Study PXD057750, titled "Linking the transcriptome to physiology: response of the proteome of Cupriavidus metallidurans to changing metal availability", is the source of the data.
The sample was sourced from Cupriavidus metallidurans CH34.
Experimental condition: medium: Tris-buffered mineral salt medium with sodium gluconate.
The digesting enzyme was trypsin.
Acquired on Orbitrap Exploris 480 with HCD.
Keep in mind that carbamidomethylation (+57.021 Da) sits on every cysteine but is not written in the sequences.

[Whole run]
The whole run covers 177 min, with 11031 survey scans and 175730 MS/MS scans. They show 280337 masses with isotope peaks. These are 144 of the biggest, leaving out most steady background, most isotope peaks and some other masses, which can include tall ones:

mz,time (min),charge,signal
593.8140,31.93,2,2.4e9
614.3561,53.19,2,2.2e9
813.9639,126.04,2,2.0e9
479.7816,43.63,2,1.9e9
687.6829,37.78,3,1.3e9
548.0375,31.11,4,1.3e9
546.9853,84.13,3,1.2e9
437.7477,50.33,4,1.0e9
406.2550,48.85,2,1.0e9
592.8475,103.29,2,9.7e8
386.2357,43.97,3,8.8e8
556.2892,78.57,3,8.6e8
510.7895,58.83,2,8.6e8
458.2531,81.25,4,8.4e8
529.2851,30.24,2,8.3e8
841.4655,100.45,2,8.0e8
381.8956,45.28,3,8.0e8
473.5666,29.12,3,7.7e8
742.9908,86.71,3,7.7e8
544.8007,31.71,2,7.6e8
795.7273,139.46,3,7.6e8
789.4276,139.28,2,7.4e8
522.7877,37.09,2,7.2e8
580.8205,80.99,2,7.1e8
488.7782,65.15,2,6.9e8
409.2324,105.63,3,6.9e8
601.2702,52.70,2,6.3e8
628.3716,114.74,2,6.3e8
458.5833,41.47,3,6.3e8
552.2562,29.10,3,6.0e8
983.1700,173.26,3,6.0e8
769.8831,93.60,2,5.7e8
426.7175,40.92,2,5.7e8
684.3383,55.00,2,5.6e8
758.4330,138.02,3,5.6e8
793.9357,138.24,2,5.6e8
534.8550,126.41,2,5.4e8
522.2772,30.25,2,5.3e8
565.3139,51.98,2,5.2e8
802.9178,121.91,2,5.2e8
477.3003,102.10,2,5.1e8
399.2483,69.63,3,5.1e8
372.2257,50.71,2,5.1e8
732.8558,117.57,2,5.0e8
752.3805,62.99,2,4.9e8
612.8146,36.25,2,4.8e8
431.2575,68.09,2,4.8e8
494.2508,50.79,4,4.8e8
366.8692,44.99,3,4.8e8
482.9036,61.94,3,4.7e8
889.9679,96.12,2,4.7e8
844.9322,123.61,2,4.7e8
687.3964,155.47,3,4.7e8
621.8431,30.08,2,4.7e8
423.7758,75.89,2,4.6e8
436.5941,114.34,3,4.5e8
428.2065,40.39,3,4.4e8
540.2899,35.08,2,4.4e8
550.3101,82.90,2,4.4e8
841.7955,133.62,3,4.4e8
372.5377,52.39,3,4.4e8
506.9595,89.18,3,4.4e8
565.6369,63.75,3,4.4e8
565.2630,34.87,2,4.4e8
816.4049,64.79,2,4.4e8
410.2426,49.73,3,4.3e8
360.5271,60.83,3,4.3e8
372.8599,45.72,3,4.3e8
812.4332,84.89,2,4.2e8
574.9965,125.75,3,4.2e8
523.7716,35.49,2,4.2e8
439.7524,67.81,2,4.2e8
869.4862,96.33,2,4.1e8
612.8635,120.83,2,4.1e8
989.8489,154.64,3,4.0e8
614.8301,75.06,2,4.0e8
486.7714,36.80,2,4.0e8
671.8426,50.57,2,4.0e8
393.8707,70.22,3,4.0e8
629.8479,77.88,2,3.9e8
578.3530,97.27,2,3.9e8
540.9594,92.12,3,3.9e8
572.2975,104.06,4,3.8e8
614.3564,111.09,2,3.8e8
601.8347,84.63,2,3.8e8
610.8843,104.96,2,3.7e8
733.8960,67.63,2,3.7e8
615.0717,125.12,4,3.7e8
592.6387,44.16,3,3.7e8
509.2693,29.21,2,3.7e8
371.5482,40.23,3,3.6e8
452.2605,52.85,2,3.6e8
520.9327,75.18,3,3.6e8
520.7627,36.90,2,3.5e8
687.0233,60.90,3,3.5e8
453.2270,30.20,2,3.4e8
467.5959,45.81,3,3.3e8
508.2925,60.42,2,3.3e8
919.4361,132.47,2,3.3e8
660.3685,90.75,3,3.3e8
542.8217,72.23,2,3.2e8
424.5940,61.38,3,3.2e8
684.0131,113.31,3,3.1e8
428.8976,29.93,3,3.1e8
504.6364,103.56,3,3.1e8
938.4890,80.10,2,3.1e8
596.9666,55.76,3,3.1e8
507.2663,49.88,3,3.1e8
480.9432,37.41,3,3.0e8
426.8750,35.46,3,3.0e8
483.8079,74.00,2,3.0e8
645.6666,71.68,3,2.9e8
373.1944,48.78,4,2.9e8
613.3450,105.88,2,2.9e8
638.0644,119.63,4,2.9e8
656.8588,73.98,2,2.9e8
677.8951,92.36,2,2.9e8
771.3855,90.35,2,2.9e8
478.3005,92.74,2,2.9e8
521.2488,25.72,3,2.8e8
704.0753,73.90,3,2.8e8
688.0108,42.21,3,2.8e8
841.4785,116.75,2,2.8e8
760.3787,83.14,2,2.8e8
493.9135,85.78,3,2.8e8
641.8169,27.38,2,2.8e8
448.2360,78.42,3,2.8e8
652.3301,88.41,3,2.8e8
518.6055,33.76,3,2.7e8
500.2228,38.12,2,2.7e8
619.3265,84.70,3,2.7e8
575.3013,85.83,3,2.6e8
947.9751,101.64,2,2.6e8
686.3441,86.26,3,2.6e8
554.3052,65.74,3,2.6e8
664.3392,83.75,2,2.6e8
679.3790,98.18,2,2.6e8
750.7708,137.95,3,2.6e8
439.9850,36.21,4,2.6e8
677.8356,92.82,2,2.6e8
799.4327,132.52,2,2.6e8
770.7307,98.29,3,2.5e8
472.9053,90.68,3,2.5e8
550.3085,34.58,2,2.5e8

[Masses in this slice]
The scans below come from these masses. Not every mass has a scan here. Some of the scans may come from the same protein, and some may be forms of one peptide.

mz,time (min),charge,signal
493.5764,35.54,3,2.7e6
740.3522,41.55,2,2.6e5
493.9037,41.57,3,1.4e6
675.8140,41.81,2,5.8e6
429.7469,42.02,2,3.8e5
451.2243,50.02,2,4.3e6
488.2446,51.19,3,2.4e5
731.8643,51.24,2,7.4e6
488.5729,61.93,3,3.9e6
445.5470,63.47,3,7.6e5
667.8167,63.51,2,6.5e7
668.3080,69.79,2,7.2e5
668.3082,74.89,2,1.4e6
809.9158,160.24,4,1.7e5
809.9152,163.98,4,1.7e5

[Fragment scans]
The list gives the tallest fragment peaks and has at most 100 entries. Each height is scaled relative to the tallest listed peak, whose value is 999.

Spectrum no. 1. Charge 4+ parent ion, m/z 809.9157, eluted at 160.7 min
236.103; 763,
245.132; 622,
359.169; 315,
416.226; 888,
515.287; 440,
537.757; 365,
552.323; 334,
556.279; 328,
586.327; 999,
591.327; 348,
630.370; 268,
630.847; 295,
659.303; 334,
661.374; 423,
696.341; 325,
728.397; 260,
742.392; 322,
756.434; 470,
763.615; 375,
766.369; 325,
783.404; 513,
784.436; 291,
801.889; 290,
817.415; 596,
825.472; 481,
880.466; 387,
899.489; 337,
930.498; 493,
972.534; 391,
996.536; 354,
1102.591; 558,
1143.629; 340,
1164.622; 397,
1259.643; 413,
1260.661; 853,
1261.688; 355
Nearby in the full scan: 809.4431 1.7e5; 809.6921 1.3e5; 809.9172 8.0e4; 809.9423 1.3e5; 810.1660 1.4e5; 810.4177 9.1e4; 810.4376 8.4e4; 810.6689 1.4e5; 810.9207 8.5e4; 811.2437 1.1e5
Fragment assignments: 416.226 (y4+) | 515.287 (y5+ +V) | 586.327 (y6+ +A) | 756.434 (y8+ +GI) | 972.534 (b9+) | 817.415 (y15-H2O++)
Interpretation: KYPVINASVDGNDIVYHGYFDIGIAVGSPR
Assignment confidence: low
Protein: Dihydrolipoyllysine-residue succinyltransferase component of 2-oxoglutarate dehydrogenase complex (sucB, Q1LLP8), if the peptide is right

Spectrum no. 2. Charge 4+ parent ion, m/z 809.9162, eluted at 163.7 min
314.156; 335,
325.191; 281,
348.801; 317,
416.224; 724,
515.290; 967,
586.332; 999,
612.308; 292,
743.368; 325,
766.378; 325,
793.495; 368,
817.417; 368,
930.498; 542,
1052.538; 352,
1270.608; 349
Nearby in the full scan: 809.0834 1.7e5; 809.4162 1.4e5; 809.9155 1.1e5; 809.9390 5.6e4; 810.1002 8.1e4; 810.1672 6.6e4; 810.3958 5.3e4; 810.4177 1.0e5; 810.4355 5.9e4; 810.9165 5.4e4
Fragment assignments: 416.224 (y4+) | 515.290 (y5+ +V) | 586.332 (y6+ +A) | 817.417 (y15-H2O++)
Interpretation: KYPVINASVDGNDIVYHGYFDIGIAVGSPR
Assignment confidence: low
Protein: Dihydrolipoyllysine-residue succinyltransferase component of 2-oxoglutarate dehydrogenase complex (sucB, Q1LLP8), if the peptide is right

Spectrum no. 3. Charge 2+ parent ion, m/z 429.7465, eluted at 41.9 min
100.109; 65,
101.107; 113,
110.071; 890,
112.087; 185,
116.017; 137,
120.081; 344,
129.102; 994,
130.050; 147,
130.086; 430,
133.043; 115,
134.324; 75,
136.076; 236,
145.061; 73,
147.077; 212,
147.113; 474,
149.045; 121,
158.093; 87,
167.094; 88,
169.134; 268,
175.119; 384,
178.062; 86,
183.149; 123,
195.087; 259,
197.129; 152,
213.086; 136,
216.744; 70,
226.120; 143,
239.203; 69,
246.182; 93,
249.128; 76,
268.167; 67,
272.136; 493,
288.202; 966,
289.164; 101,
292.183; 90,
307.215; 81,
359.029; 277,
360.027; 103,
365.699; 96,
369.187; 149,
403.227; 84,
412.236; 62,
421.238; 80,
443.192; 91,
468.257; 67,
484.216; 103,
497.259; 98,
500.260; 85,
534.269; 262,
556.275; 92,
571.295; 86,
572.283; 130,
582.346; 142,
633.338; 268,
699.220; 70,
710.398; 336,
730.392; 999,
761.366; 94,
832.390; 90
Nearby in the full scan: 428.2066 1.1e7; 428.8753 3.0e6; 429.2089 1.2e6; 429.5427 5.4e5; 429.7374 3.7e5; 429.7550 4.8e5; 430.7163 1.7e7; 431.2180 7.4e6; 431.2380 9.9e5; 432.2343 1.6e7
Fragment assignments: 175.119 (y1+ +R) | 288.202 (y2+ +L) | 403.227 (y3+ +D) | 534.269 (y4+ +M) | 633.338 (y5+ +V) | 730.392 (y6+ +P) | 365.699 (y6++) | 571.295 (b5+) | 158.093 (y1-NH3+) | 307.215 (b3-H2O+) | 101.107 (a1+) | 421.238 (prec-NH3++) | 112.087 (Imm-R-NH3)
Interpretation: KPVMDLR
Assignment confidence: very high
Protein: Dihydrolipoyllysine-residue succinyltransferase component of 2-oxoglutarate dehydrogenase complex (sucB, Q1LLP8)

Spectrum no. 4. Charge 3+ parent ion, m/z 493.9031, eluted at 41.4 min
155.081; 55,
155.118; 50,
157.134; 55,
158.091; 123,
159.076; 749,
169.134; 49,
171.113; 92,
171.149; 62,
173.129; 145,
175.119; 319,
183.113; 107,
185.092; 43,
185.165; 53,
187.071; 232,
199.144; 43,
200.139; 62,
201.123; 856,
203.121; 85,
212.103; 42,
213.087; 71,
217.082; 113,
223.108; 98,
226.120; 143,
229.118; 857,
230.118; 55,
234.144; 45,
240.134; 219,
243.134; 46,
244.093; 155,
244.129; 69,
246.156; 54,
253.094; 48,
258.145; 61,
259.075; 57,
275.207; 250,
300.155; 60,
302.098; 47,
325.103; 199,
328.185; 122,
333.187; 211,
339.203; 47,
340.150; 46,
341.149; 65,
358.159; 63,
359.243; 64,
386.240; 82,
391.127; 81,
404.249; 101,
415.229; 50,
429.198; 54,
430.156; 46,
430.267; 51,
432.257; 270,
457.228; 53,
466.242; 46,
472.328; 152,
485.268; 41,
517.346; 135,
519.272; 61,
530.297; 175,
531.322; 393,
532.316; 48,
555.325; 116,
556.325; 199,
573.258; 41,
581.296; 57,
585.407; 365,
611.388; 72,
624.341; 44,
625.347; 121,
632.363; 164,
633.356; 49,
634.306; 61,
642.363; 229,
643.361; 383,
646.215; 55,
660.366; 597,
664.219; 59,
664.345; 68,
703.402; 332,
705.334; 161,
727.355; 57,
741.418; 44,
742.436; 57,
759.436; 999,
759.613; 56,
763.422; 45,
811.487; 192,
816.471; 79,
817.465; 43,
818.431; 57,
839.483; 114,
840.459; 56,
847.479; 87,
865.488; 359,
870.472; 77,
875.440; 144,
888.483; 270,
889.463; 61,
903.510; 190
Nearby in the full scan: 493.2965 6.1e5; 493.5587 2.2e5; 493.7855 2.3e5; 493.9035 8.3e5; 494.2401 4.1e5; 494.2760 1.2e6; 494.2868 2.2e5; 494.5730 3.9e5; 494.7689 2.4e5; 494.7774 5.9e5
Fragment assignments: 275.207 (y2+ +KK) | 404.249 (y3+ +E) | 632.363 (y5+ +DI) | 703.402 (y6+ +A) | 816.471 (y7+ +L) | 903.510 (y8+ +S) | 187.071 (b2+ +N[Deamidated]A) | 302.098 (b3+ +D) | 430.156 (b4+ +Q) | 664.219 (b6+ +M[Oxidation]S) | 386.240 (y3-H2O+) | 581.296 (y10-NH3++) | 646.215 (b6-H2O+) | 159.076 (a2+)
Interpretation: N[Deamidated]ADQM[Oxidation]SLADIEKK
Assignment confidence: high
Protein: Dihydrolipoyllysine-residue succinyltransferase component of 2-oxoglutarate dehydrogenase complex (sucB, Q1LLP8)

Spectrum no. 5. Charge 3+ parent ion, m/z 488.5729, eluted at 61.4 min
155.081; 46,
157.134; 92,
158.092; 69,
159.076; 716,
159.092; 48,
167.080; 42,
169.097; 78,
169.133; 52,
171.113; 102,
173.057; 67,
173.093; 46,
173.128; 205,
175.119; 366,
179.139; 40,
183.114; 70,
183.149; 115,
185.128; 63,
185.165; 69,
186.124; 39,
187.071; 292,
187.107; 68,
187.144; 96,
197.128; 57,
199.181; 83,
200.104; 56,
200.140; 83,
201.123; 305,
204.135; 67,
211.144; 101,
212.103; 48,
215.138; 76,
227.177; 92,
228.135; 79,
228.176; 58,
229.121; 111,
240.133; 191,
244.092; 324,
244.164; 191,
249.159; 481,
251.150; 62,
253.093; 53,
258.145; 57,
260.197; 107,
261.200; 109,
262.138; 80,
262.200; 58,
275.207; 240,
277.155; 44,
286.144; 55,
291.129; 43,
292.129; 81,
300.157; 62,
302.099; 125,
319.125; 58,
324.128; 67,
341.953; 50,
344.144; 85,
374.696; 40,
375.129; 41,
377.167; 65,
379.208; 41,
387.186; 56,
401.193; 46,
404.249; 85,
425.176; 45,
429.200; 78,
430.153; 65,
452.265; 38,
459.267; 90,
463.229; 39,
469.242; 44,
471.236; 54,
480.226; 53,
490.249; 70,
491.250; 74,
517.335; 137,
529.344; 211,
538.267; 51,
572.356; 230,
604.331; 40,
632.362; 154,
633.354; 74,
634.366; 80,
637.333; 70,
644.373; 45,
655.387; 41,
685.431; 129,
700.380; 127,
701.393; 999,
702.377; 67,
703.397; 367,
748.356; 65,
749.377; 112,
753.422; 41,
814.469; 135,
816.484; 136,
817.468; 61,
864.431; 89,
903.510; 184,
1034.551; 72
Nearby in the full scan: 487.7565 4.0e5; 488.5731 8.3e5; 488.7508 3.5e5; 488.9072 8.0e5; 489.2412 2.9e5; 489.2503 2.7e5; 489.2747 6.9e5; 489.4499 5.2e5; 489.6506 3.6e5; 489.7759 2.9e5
Relative to scan 4, this peptide measures about 15.99 Da lighter. Shared peaks include scan 4's b3+, b4+, y2+, y3+, y5+, y6+, y7+ and y8+.
Fragment assignments: 275.207 (y2+ +KK) | 404.249 (y3+ +E) | 517.335 (y4+ +I) | 632.362 (y5+ +D) | 703.397 (y6+ +A) | 816.484 (y7+ +L) | 903.510 (y8+ +S) | 452.265 (y8++) | 1034.551 (y9+ +M) | 187.071 (b2+ +N[Deamidated]A) | 302.099 (b3+ +D) | 430.153 (b4+ +Q) | 159.076 (a2+) | 300.157 (internal-LAD) | 387.186 (internal-SLAD) | 429.200 (internal-ADIE)
Interpretation: N[Deamidated]ADQMSLADIEKK
Assignment confidence: high
Protein: Dihydrolipoyllysine-residue succinyltransferase component of 2-oxoglutarate dehydrogenase complex (sucB, Q1LLP8)

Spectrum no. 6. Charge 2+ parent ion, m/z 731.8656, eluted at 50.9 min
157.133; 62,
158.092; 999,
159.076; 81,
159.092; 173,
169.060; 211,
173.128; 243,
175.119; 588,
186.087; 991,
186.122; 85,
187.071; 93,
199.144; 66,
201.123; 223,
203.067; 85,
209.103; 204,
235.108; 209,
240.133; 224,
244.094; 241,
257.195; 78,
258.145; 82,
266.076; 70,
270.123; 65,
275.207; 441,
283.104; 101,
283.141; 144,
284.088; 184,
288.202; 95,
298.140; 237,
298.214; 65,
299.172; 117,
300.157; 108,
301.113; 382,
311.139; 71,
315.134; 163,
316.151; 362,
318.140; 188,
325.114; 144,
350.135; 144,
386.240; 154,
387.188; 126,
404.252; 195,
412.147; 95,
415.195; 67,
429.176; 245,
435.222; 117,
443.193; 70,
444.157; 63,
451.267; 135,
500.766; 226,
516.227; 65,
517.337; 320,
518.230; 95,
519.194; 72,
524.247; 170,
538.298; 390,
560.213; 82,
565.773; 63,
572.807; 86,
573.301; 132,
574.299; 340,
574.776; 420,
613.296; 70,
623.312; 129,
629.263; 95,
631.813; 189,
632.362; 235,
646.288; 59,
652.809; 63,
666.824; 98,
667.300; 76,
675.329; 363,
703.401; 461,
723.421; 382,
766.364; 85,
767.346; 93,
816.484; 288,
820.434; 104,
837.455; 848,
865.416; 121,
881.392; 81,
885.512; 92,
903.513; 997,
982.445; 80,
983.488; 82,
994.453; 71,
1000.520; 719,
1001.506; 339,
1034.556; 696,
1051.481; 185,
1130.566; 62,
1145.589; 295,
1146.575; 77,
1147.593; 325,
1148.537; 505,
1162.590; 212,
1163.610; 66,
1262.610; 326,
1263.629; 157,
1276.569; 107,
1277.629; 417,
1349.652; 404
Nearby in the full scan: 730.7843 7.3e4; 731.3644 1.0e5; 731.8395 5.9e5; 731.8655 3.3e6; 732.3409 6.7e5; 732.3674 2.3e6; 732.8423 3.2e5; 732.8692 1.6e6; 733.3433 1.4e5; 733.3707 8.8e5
Compared with scan 5, this peptide measures about 0.98 Da lighter. The peaks in common include scan 5's y2+, y3+, y4+, y5+, y6+, y7+, y8+ and y9+. Moved by the same mass: that scan's b2+ to 186.087, b3+ to 301.113, b4+ to 429.176.
Fragment assignments: 275.207 (y2+ +KK) | 404.252 (y3+ +E) | 517.337 (y4+ +I) | 632.362 (y5+ +D) | 703.401 (y6+ +A) | 816.484 (y7+ +L) | 903.513 (y8+ +S) | 1034.556 (y9+ +M) | 1277.629 (y11+ +DQ) | 186.087 (b2+ +NA) | 301.113 (b3+ +D) | 429.176 (b4+ +Q) | 560.213 (b5+ +M) | 257.195 (y2-H2O+) | 386.240 (y3-H2O+) | 885.512 (y8-H2O+) | 1145.589 (y10-NH3+) | 572.807 (y10-H2O++) | 573.301 (y10-NH3++) | 169.060 (b2-NH3+) | 283.104 (b3-H2O+) | 284.088 (b3-NH3+) | 412.147 (b4-NH3+) | 158.092 (a2+) | 300.157 (internal-LAD) | 387.188 (internal-SLAD)
Interpretation: NADQMSLADIEKK
Assignment confidence: very high
Protein: Dihydrolipoyllysine-residue succinyltransferase component of 2-oxoglutarate dehydrogenase complex (sucB, Q1LLP8)
Another precursor seems to contribute: WGAPGENQVYADR, charge 2, m/z 731.84; its peaks: 175.119 (y1+) | 524.247 (y4+) | 623.312 (y5+) | 865.416 (y7+) | 994.453 (y8+) | 1051.481 (y9+) | 1148.537 (y10+)

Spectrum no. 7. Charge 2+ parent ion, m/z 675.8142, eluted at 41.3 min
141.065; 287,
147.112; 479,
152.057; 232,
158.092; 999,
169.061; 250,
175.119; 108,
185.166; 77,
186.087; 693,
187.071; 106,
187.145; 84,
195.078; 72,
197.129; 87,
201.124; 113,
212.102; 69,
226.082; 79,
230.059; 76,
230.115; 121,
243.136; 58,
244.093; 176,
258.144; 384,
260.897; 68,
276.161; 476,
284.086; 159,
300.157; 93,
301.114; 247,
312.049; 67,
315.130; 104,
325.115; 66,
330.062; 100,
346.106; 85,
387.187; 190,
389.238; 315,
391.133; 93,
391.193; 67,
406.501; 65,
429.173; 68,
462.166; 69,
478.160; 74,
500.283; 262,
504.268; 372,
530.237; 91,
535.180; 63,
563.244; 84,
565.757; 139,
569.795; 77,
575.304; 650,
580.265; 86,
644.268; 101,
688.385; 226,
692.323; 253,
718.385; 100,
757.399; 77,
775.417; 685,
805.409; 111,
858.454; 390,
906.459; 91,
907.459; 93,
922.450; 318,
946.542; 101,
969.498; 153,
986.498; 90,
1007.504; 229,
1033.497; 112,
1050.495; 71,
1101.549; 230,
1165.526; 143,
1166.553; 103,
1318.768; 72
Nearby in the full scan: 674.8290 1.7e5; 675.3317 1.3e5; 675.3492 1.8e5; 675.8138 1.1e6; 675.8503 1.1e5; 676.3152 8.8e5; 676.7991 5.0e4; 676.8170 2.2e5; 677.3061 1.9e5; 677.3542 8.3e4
Compared with scan 6, the neutral mass is about 112.10 Da lighter. Recurring here: that scan's b2+, b3+ and b4+. Moved by the same mass: scan 6's y9+ to 922.450 (y8+ here), y11+ to 1165.526 (y10+ here).
Fragment assignments: 147.112 (y1+ +K) | 389.238 (y3+ +IE) | 504.268 (y4+ +D) | 575.304 (y5+ +A) | 688.385 (y6+ +L) | 775.417 (y7+ +S) | 922.450 (y8+ +M[Oxidation]) | 1165.526 (y10+ +DQ) | 186.087 (b2+ +NA) | 301.114 (b3+ +D) | 429.173 (b4+ +Q) | 258.144 (y2-H2O+) | 757.399 (y7-H2O+) | 858.454 (y8-CH4SO+) | 1033.497 (y9-NH3+) | 169.061 (b2-NH3+) | 284.086 (b3-NH3+) | 158.092 (a2+) | 187.071 (internal-AD) | 201.124 (internal-SL) | 243.136 (internal-IE) | 244.093 (internal-DQ) | 300.157 (internal-LAD) | 315.130 (internal-ADQ) | 387.187 (internal-SLAD) | 462.166 (internal-ADQM[Oxidation]) | 478.160 (internal-DQM[Oxidation]S)
Interpretation: NADQM[Oxidation]SLADIEK
Assignment confidence: very high
Protein: Dihydrolipoyllysine-residue succinyltransferase component of 2-oxoglutarate dehydrogenase complex (sucB, Q1LLP8)

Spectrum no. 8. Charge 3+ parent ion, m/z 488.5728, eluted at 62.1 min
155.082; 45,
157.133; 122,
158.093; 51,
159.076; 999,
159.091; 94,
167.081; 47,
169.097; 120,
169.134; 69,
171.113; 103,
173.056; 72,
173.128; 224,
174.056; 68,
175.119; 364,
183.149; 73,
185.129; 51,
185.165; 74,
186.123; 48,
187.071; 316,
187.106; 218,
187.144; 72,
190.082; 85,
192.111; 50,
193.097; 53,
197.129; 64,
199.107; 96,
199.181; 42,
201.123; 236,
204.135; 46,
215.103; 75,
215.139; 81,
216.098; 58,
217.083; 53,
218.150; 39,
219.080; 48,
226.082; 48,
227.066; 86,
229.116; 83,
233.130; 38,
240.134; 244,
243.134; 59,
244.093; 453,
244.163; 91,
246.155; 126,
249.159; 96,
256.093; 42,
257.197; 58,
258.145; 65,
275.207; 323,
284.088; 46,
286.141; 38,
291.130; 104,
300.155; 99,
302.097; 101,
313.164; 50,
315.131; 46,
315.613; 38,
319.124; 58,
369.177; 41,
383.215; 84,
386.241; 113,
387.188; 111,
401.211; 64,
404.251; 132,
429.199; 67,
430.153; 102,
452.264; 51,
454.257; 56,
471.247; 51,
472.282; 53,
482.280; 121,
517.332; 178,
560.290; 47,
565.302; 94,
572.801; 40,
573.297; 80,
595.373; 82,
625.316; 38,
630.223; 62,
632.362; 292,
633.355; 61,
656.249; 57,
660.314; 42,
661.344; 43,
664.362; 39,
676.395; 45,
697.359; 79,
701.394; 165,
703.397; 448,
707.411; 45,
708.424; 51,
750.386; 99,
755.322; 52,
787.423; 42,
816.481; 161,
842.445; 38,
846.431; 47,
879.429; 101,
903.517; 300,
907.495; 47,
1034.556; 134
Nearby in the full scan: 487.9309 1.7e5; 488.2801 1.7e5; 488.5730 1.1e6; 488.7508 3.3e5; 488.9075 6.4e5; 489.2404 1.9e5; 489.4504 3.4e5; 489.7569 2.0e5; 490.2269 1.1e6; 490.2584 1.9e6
Same precursor as scan 5. Shared peaks include scan 5's y3+, y4+, y5+, y6+, y7+, y8+, y8++ and y9+.
Fragment assignments: 275.207 (y2+ +KK) | 404.251 (y3+ +E) | 517.332 (y4+ +I) | 632.362 (y5+ +D) | 703.397 (y6+ +A) | 816.481 (y7+ +L) | 903.517 (y8+ +S) | 452.264 (y8++) | 1034.556 (y9+ +M) | 187.071 (b2+ +N[Deamidated]A) | 302.097 (b3+ +D) | 430.153 (b4+ +Q) | 257.197 (y2-H2O+) | 386.241 (y3-H2O+) | 572.801 (y10-H2O++) | 573.297 (y10-NH3++) | 284.088 (b3-H2O+) | 630.223 (b6-H2O+) | 159.076 (a2+) | 300.155 (internal-LAD) | 315.131 (internal-ADQ) | 387.188 (internal-SLAD) | 429.199 (internal-ADIE)
Interpretation: N[Deamidated]ADQMSLADIEKK
Assignment confidence: very high
Protein: Dihydrolipoyllysine-residue succinyltransferase component of 2-oxoglutarate dehydrogenase complex (sucB, Q1LLP8)

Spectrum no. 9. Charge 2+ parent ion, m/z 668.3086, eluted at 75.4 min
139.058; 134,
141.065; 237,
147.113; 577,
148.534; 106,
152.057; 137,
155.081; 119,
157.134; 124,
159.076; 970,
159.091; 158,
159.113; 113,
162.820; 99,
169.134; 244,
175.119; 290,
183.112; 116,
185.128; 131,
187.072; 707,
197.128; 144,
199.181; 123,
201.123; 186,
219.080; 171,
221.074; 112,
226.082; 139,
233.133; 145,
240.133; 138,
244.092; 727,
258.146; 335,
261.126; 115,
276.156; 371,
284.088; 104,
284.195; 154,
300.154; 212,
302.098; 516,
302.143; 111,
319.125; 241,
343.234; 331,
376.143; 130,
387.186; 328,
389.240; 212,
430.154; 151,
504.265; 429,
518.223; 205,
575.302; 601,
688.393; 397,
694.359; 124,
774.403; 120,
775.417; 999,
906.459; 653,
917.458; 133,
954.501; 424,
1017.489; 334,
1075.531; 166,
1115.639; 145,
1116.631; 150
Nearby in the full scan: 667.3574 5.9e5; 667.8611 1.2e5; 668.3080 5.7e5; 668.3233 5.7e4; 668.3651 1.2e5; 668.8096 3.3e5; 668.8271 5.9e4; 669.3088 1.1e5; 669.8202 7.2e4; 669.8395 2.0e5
Against scan 8, the neutral mass is about 128.09 Da lighter. Shared peaks include scan 8's b2+, b3+ and b4+. Moved by the same mass: scan 8's y2+ to 147.113 (y1+ here), y3+ to 276.156 (y2+ here), y4+ to 389.240 (y3+ here), y5+ to 504.265 (y4+ here), y6+ to 575.302 (y5+ here).
Fragment assignments: 147.113 (y1+ +K) | 276.156 (y2+ +E) | 389.240 (y3+ +I) | 504.265 (y4+ +D) | 575.302 (y5+ +A) | 688.393 (y6+ +L) | 775.417 (y7+ +S) | 906.459 (y8+ +M) | 187.072 (b2+ +N[Deamidated]A) | 302.098 (b3+ +D) | 430.154 (b4+ +Q) | 258.146 (y2-H2O+) | 1017.489 (y9-NH3+) | 284.088 (b3-H2O+) | 159.076 (a2+) | 157.134 (internal-LA-CO) | 183.112 (internal-SL-H2O) | 185.128 (internal-LA) | 201.123 (internal-SL) | 219.080 (internal-MS) | 244.092 (internal-DQ) | 300.154 (internal-LAD) | 387.186 (internal-SLAD)
Interpretation: N[Deamidated]ADQMSLADIEK
Assignment confidence: very high
Protein: Dihydrolipoyllysine-residue succinyltransferase component of 2-oxoglutarate dehydrogenase complex (sucB, Q1LLP8)

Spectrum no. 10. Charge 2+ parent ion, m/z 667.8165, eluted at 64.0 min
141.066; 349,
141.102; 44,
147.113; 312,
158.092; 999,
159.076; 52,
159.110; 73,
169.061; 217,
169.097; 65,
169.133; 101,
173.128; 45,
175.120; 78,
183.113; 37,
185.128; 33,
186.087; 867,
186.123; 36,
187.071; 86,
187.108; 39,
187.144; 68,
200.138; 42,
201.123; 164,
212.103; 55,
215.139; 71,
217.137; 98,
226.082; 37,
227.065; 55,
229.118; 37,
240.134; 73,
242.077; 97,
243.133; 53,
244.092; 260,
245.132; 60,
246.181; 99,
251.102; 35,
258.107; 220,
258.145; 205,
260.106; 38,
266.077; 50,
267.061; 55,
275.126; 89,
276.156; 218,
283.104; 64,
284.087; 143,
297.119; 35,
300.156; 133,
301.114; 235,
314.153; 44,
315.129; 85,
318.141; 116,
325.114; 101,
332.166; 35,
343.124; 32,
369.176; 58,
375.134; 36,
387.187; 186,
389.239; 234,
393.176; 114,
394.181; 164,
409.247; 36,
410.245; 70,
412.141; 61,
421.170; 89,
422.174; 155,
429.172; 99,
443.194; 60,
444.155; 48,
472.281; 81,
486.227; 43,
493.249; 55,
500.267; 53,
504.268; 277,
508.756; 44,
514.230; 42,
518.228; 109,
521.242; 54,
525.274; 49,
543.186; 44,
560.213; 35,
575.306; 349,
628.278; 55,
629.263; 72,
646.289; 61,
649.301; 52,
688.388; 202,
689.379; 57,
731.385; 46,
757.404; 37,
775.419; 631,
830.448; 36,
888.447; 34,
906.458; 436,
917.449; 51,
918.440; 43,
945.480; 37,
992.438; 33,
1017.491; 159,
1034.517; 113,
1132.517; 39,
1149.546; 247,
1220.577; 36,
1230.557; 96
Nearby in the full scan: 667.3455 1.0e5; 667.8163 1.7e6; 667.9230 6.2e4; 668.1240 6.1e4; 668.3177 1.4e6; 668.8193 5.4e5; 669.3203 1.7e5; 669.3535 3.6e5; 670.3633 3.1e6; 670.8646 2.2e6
Against scan 9, this peptide measures about 0.98 Da lighter. Shared peaks include that scan's y1+, y2+, y3+, y4+, y5+, y6+, y7+ and y8+. Moved by the same mass: that scan's b2+ to 186.087, b3+ to 301.114, b4+ to 429.172.
Fragment assignments: 147.113 (y1+ +K) | 276.156 (y2+ +E) | 389.239 (y3+ +I) | 504.268 (y4+ +D) | 575.306 (y5+ +A) | 688.388 (y6+ +L) | 775.419 (y7+ +S) | 906.458 (y8+ +M) | 1034.517 (y9+ +Q) | 1149.546 (y10+ +D) | 1220.577 (y11+ +A) | 186.087 (b2+ +NA) | 301.114 (b3+ +D) | 429.172 (b4+ +Q) | 560.213 (b5+ +M) | 258.145 (y2-H2O+) | 757.404 (y7-H2O+) | 888.447 (y8-H2O+) | 1017.491 (y9-NH3+) | 508.756 (y9-H2O++) | 1132.517 (y10-NH3+) | 169.061 (b2-NH3+) | 283.104 (b3-H2O+) | 284.087 (b3-NH3+) | 543.186 (b5-NH3+) | 158.092 (a2+) | 159.076 (internal-AD-CO) | 173.128 (internal-SL-CO) | 183.113 (internal-SL-H2O) | 185.128 (internal-LA) | 187.071 (internal-AD) | 201.123 (internal-SL) | 215.139 (internal-IE-CO) | 229.118 (internal-DI) | 243.133 (internal-IE) | 244.092 (internal-DQ) | 260.106 (internal-QM) | 300.156 (internal-LAD) | 314.153 (internal-MSL-H2O) | 315.129 (internal-ADQ) | 332.166 (internal-MSL) | 375.134 (internal-DQM) | 387.187 (internal-SLAD)
Interpretation: NADQMSLADIEK
Assignment confidence: very high
Protein: Dihydrolipoyllysine-residue succinyltransferase component of 2-oxoglutarate dehydrogenase complex (sucB, Q1LLP8)

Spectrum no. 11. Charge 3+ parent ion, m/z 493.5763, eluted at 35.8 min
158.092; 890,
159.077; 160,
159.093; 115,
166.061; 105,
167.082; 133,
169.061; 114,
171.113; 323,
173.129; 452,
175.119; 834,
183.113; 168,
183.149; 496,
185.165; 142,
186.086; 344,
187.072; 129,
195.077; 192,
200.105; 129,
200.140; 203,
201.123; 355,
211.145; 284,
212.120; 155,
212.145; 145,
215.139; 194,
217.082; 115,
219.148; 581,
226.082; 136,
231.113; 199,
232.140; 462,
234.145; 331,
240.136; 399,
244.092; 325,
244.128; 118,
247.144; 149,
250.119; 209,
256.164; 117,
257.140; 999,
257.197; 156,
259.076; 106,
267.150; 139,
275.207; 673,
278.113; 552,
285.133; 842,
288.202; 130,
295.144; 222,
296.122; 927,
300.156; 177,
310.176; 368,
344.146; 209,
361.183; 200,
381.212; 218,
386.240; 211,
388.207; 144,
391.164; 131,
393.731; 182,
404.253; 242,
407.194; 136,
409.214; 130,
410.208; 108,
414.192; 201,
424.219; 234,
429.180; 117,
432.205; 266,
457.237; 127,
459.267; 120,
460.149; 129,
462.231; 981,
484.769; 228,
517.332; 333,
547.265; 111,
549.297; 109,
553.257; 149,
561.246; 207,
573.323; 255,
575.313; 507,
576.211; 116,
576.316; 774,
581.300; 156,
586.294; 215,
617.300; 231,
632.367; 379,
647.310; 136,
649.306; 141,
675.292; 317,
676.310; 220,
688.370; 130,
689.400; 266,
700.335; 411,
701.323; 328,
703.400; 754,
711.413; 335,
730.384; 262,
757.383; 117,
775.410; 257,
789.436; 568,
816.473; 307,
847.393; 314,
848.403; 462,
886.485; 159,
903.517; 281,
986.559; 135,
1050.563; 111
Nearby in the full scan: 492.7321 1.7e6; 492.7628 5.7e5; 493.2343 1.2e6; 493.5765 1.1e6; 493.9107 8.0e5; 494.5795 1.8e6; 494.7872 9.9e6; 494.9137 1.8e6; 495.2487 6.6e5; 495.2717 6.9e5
Relative to scan 4, the neutral mass is about 0.98 Da lighter. Shared peaks include scan 4's y2+, y3+, y5+, y6+, y7+ and y8+. Moved by the same mass: that scan's b2+ to 186.086, b4+ to 429.180.
Fragment assignments: 275.207 (y2+ +KK) | 404.253 (y3+ +E) | 517.332 (y4+ +I) | 632.367 (y5+ +D) | 703.400 (y6+ +A) | 816.473 (y7+ +L) | 903.517 (y8+ +S) | 1050.563 (y9+ +M[Oxidation]) | 647.310 (y11++ +DQ) | 186.086 (b2+ +NA) | 429.180 (b4+ +DQ) | 576.211 (b5+ +M[Oxidation]) | 257.197 (y2-H2O+) | 386.240 (y3-H2O+) | 886.485 (y8-NH3+) | 986.559 (y9-CH4SO+) | 581.300 (y10-NH3++) | 169.061 (b2-NH3+) | 158.092 (a2+)
Interpretation: NADQM[Oxidation]SLADIEKK
Assignment confidence: very high
Protein: Dihydrolipoyllysine-residue succinyltransferase component of 2-oxoglutarate dehydrogenase complex (sucB, Q1LLP8)
Another precursor seems to contribute: HFFENYK, charge 2, m/z 492.73; its peaks: 285.133 (b2+) | 310.176 (y2+) | 424.219 (y3+) | 432.205 (b3+) | 561.246 (b4+) | 675.292 (b5+) | 700.335 (y5+)

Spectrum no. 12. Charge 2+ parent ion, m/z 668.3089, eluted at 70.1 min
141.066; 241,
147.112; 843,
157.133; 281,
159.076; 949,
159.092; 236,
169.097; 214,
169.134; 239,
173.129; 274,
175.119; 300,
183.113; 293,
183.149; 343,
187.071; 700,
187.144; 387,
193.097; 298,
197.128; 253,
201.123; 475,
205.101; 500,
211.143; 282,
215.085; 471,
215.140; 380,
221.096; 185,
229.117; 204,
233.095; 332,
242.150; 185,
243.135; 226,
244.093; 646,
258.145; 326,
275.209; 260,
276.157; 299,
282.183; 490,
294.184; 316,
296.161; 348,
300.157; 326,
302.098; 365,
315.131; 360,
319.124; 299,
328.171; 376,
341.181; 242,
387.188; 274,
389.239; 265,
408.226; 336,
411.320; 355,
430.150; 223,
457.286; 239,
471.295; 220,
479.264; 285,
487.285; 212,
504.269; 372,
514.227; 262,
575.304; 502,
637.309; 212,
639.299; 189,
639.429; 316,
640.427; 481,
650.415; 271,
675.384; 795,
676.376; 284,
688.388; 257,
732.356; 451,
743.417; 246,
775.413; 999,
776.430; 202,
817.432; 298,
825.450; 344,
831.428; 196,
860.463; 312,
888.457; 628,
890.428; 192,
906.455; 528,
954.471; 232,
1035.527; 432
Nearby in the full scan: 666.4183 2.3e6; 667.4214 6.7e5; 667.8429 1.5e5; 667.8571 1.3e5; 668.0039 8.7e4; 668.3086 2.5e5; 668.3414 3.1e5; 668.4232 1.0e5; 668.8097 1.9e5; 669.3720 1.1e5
Same precursor as scan 9, but 5 min earlier. Shared peaks include scan 9's y1+, y2+, y3+, y4+, y5+, y6+, y7+ and y8+.
Fragment assignments: 147.112 (y1+ +K) | 276.157 (y2+ +E) | 389.239 (y3+ +I) | 504.269 (y4+ +D) | 575.304 (y5+ +A) | 688.388 (y6+ +L) | 775.413 (y7+ +S) | 906.455 (y8+ +M) | 187.071 (b2+ +N[Deamidated]A) | 302.098 (b3+ +D) | 430.150 (b4+ +Q) | 258.145 (y2-H2O+) | 888.457 (y8-H2O+) | 159.076 (a2+) | 300.157 (internal-LAD) | 315.131 (internal-ADQ) | 387.188 (internal-SLAD)
Interpretation: N[Deamidated]ADQMSLADIEK
Assignment confidence: very high
Protein: Dihydrolipoyllysine-residue succinyltransferase component of 2-oxoglutarate dehydrogenase complex (sucB, Q1LLP8)

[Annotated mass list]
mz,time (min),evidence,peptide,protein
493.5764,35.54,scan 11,NADQM[Oxidation]SLADIEKK,sucB
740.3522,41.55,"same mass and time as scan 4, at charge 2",N[Deamidated]ADQM[Oxidation]SLADIEKK,sucB
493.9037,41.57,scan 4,N[Deamidated]ADQM[Oxidation]SLADIEKK,sucB
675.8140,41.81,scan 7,NADQM[Oxidation]SLADIEK,sucB
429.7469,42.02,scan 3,KPVMDLR,sucB
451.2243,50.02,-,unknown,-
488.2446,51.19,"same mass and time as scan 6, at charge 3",NADQMSLADIEKK,sucB
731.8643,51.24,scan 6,NADQMSLADIEKK,sucB
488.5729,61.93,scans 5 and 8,N[Deamidated]ADQMSLADIEKK,sucB
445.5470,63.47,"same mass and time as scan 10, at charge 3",NADQMSLADIEK,sucB
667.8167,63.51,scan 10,NADQMSLADIEK,sucB
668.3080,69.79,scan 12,N[Deamidated]ADQMSLADIEK,sucB
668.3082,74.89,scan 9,N[Deamidated]ADQMSLADIEK,sucB
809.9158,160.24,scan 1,KYPVINASVDGNDIVYHGYFDIGIAVGSPR (uncertain),"sucB, if the peptide is right"
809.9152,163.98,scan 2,KYPVINASVDGNDIVYHGYFDIGIAVGSPR (uncertain),"sucB, if the peptide is right"

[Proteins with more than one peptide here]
- Scans 3, 4, 5, 6, 7, 8, 9, 10, 11 and 12: 3 peptides of Dihydrolipoyllysine-residue succinyltransferase component of 2-oxoglutarate dehydrogenase complex (sucB, Q1LLP8). These scans cover residues 225-231 and 300-312 of its 419 residues. Scans 1 and 2 may belong here too.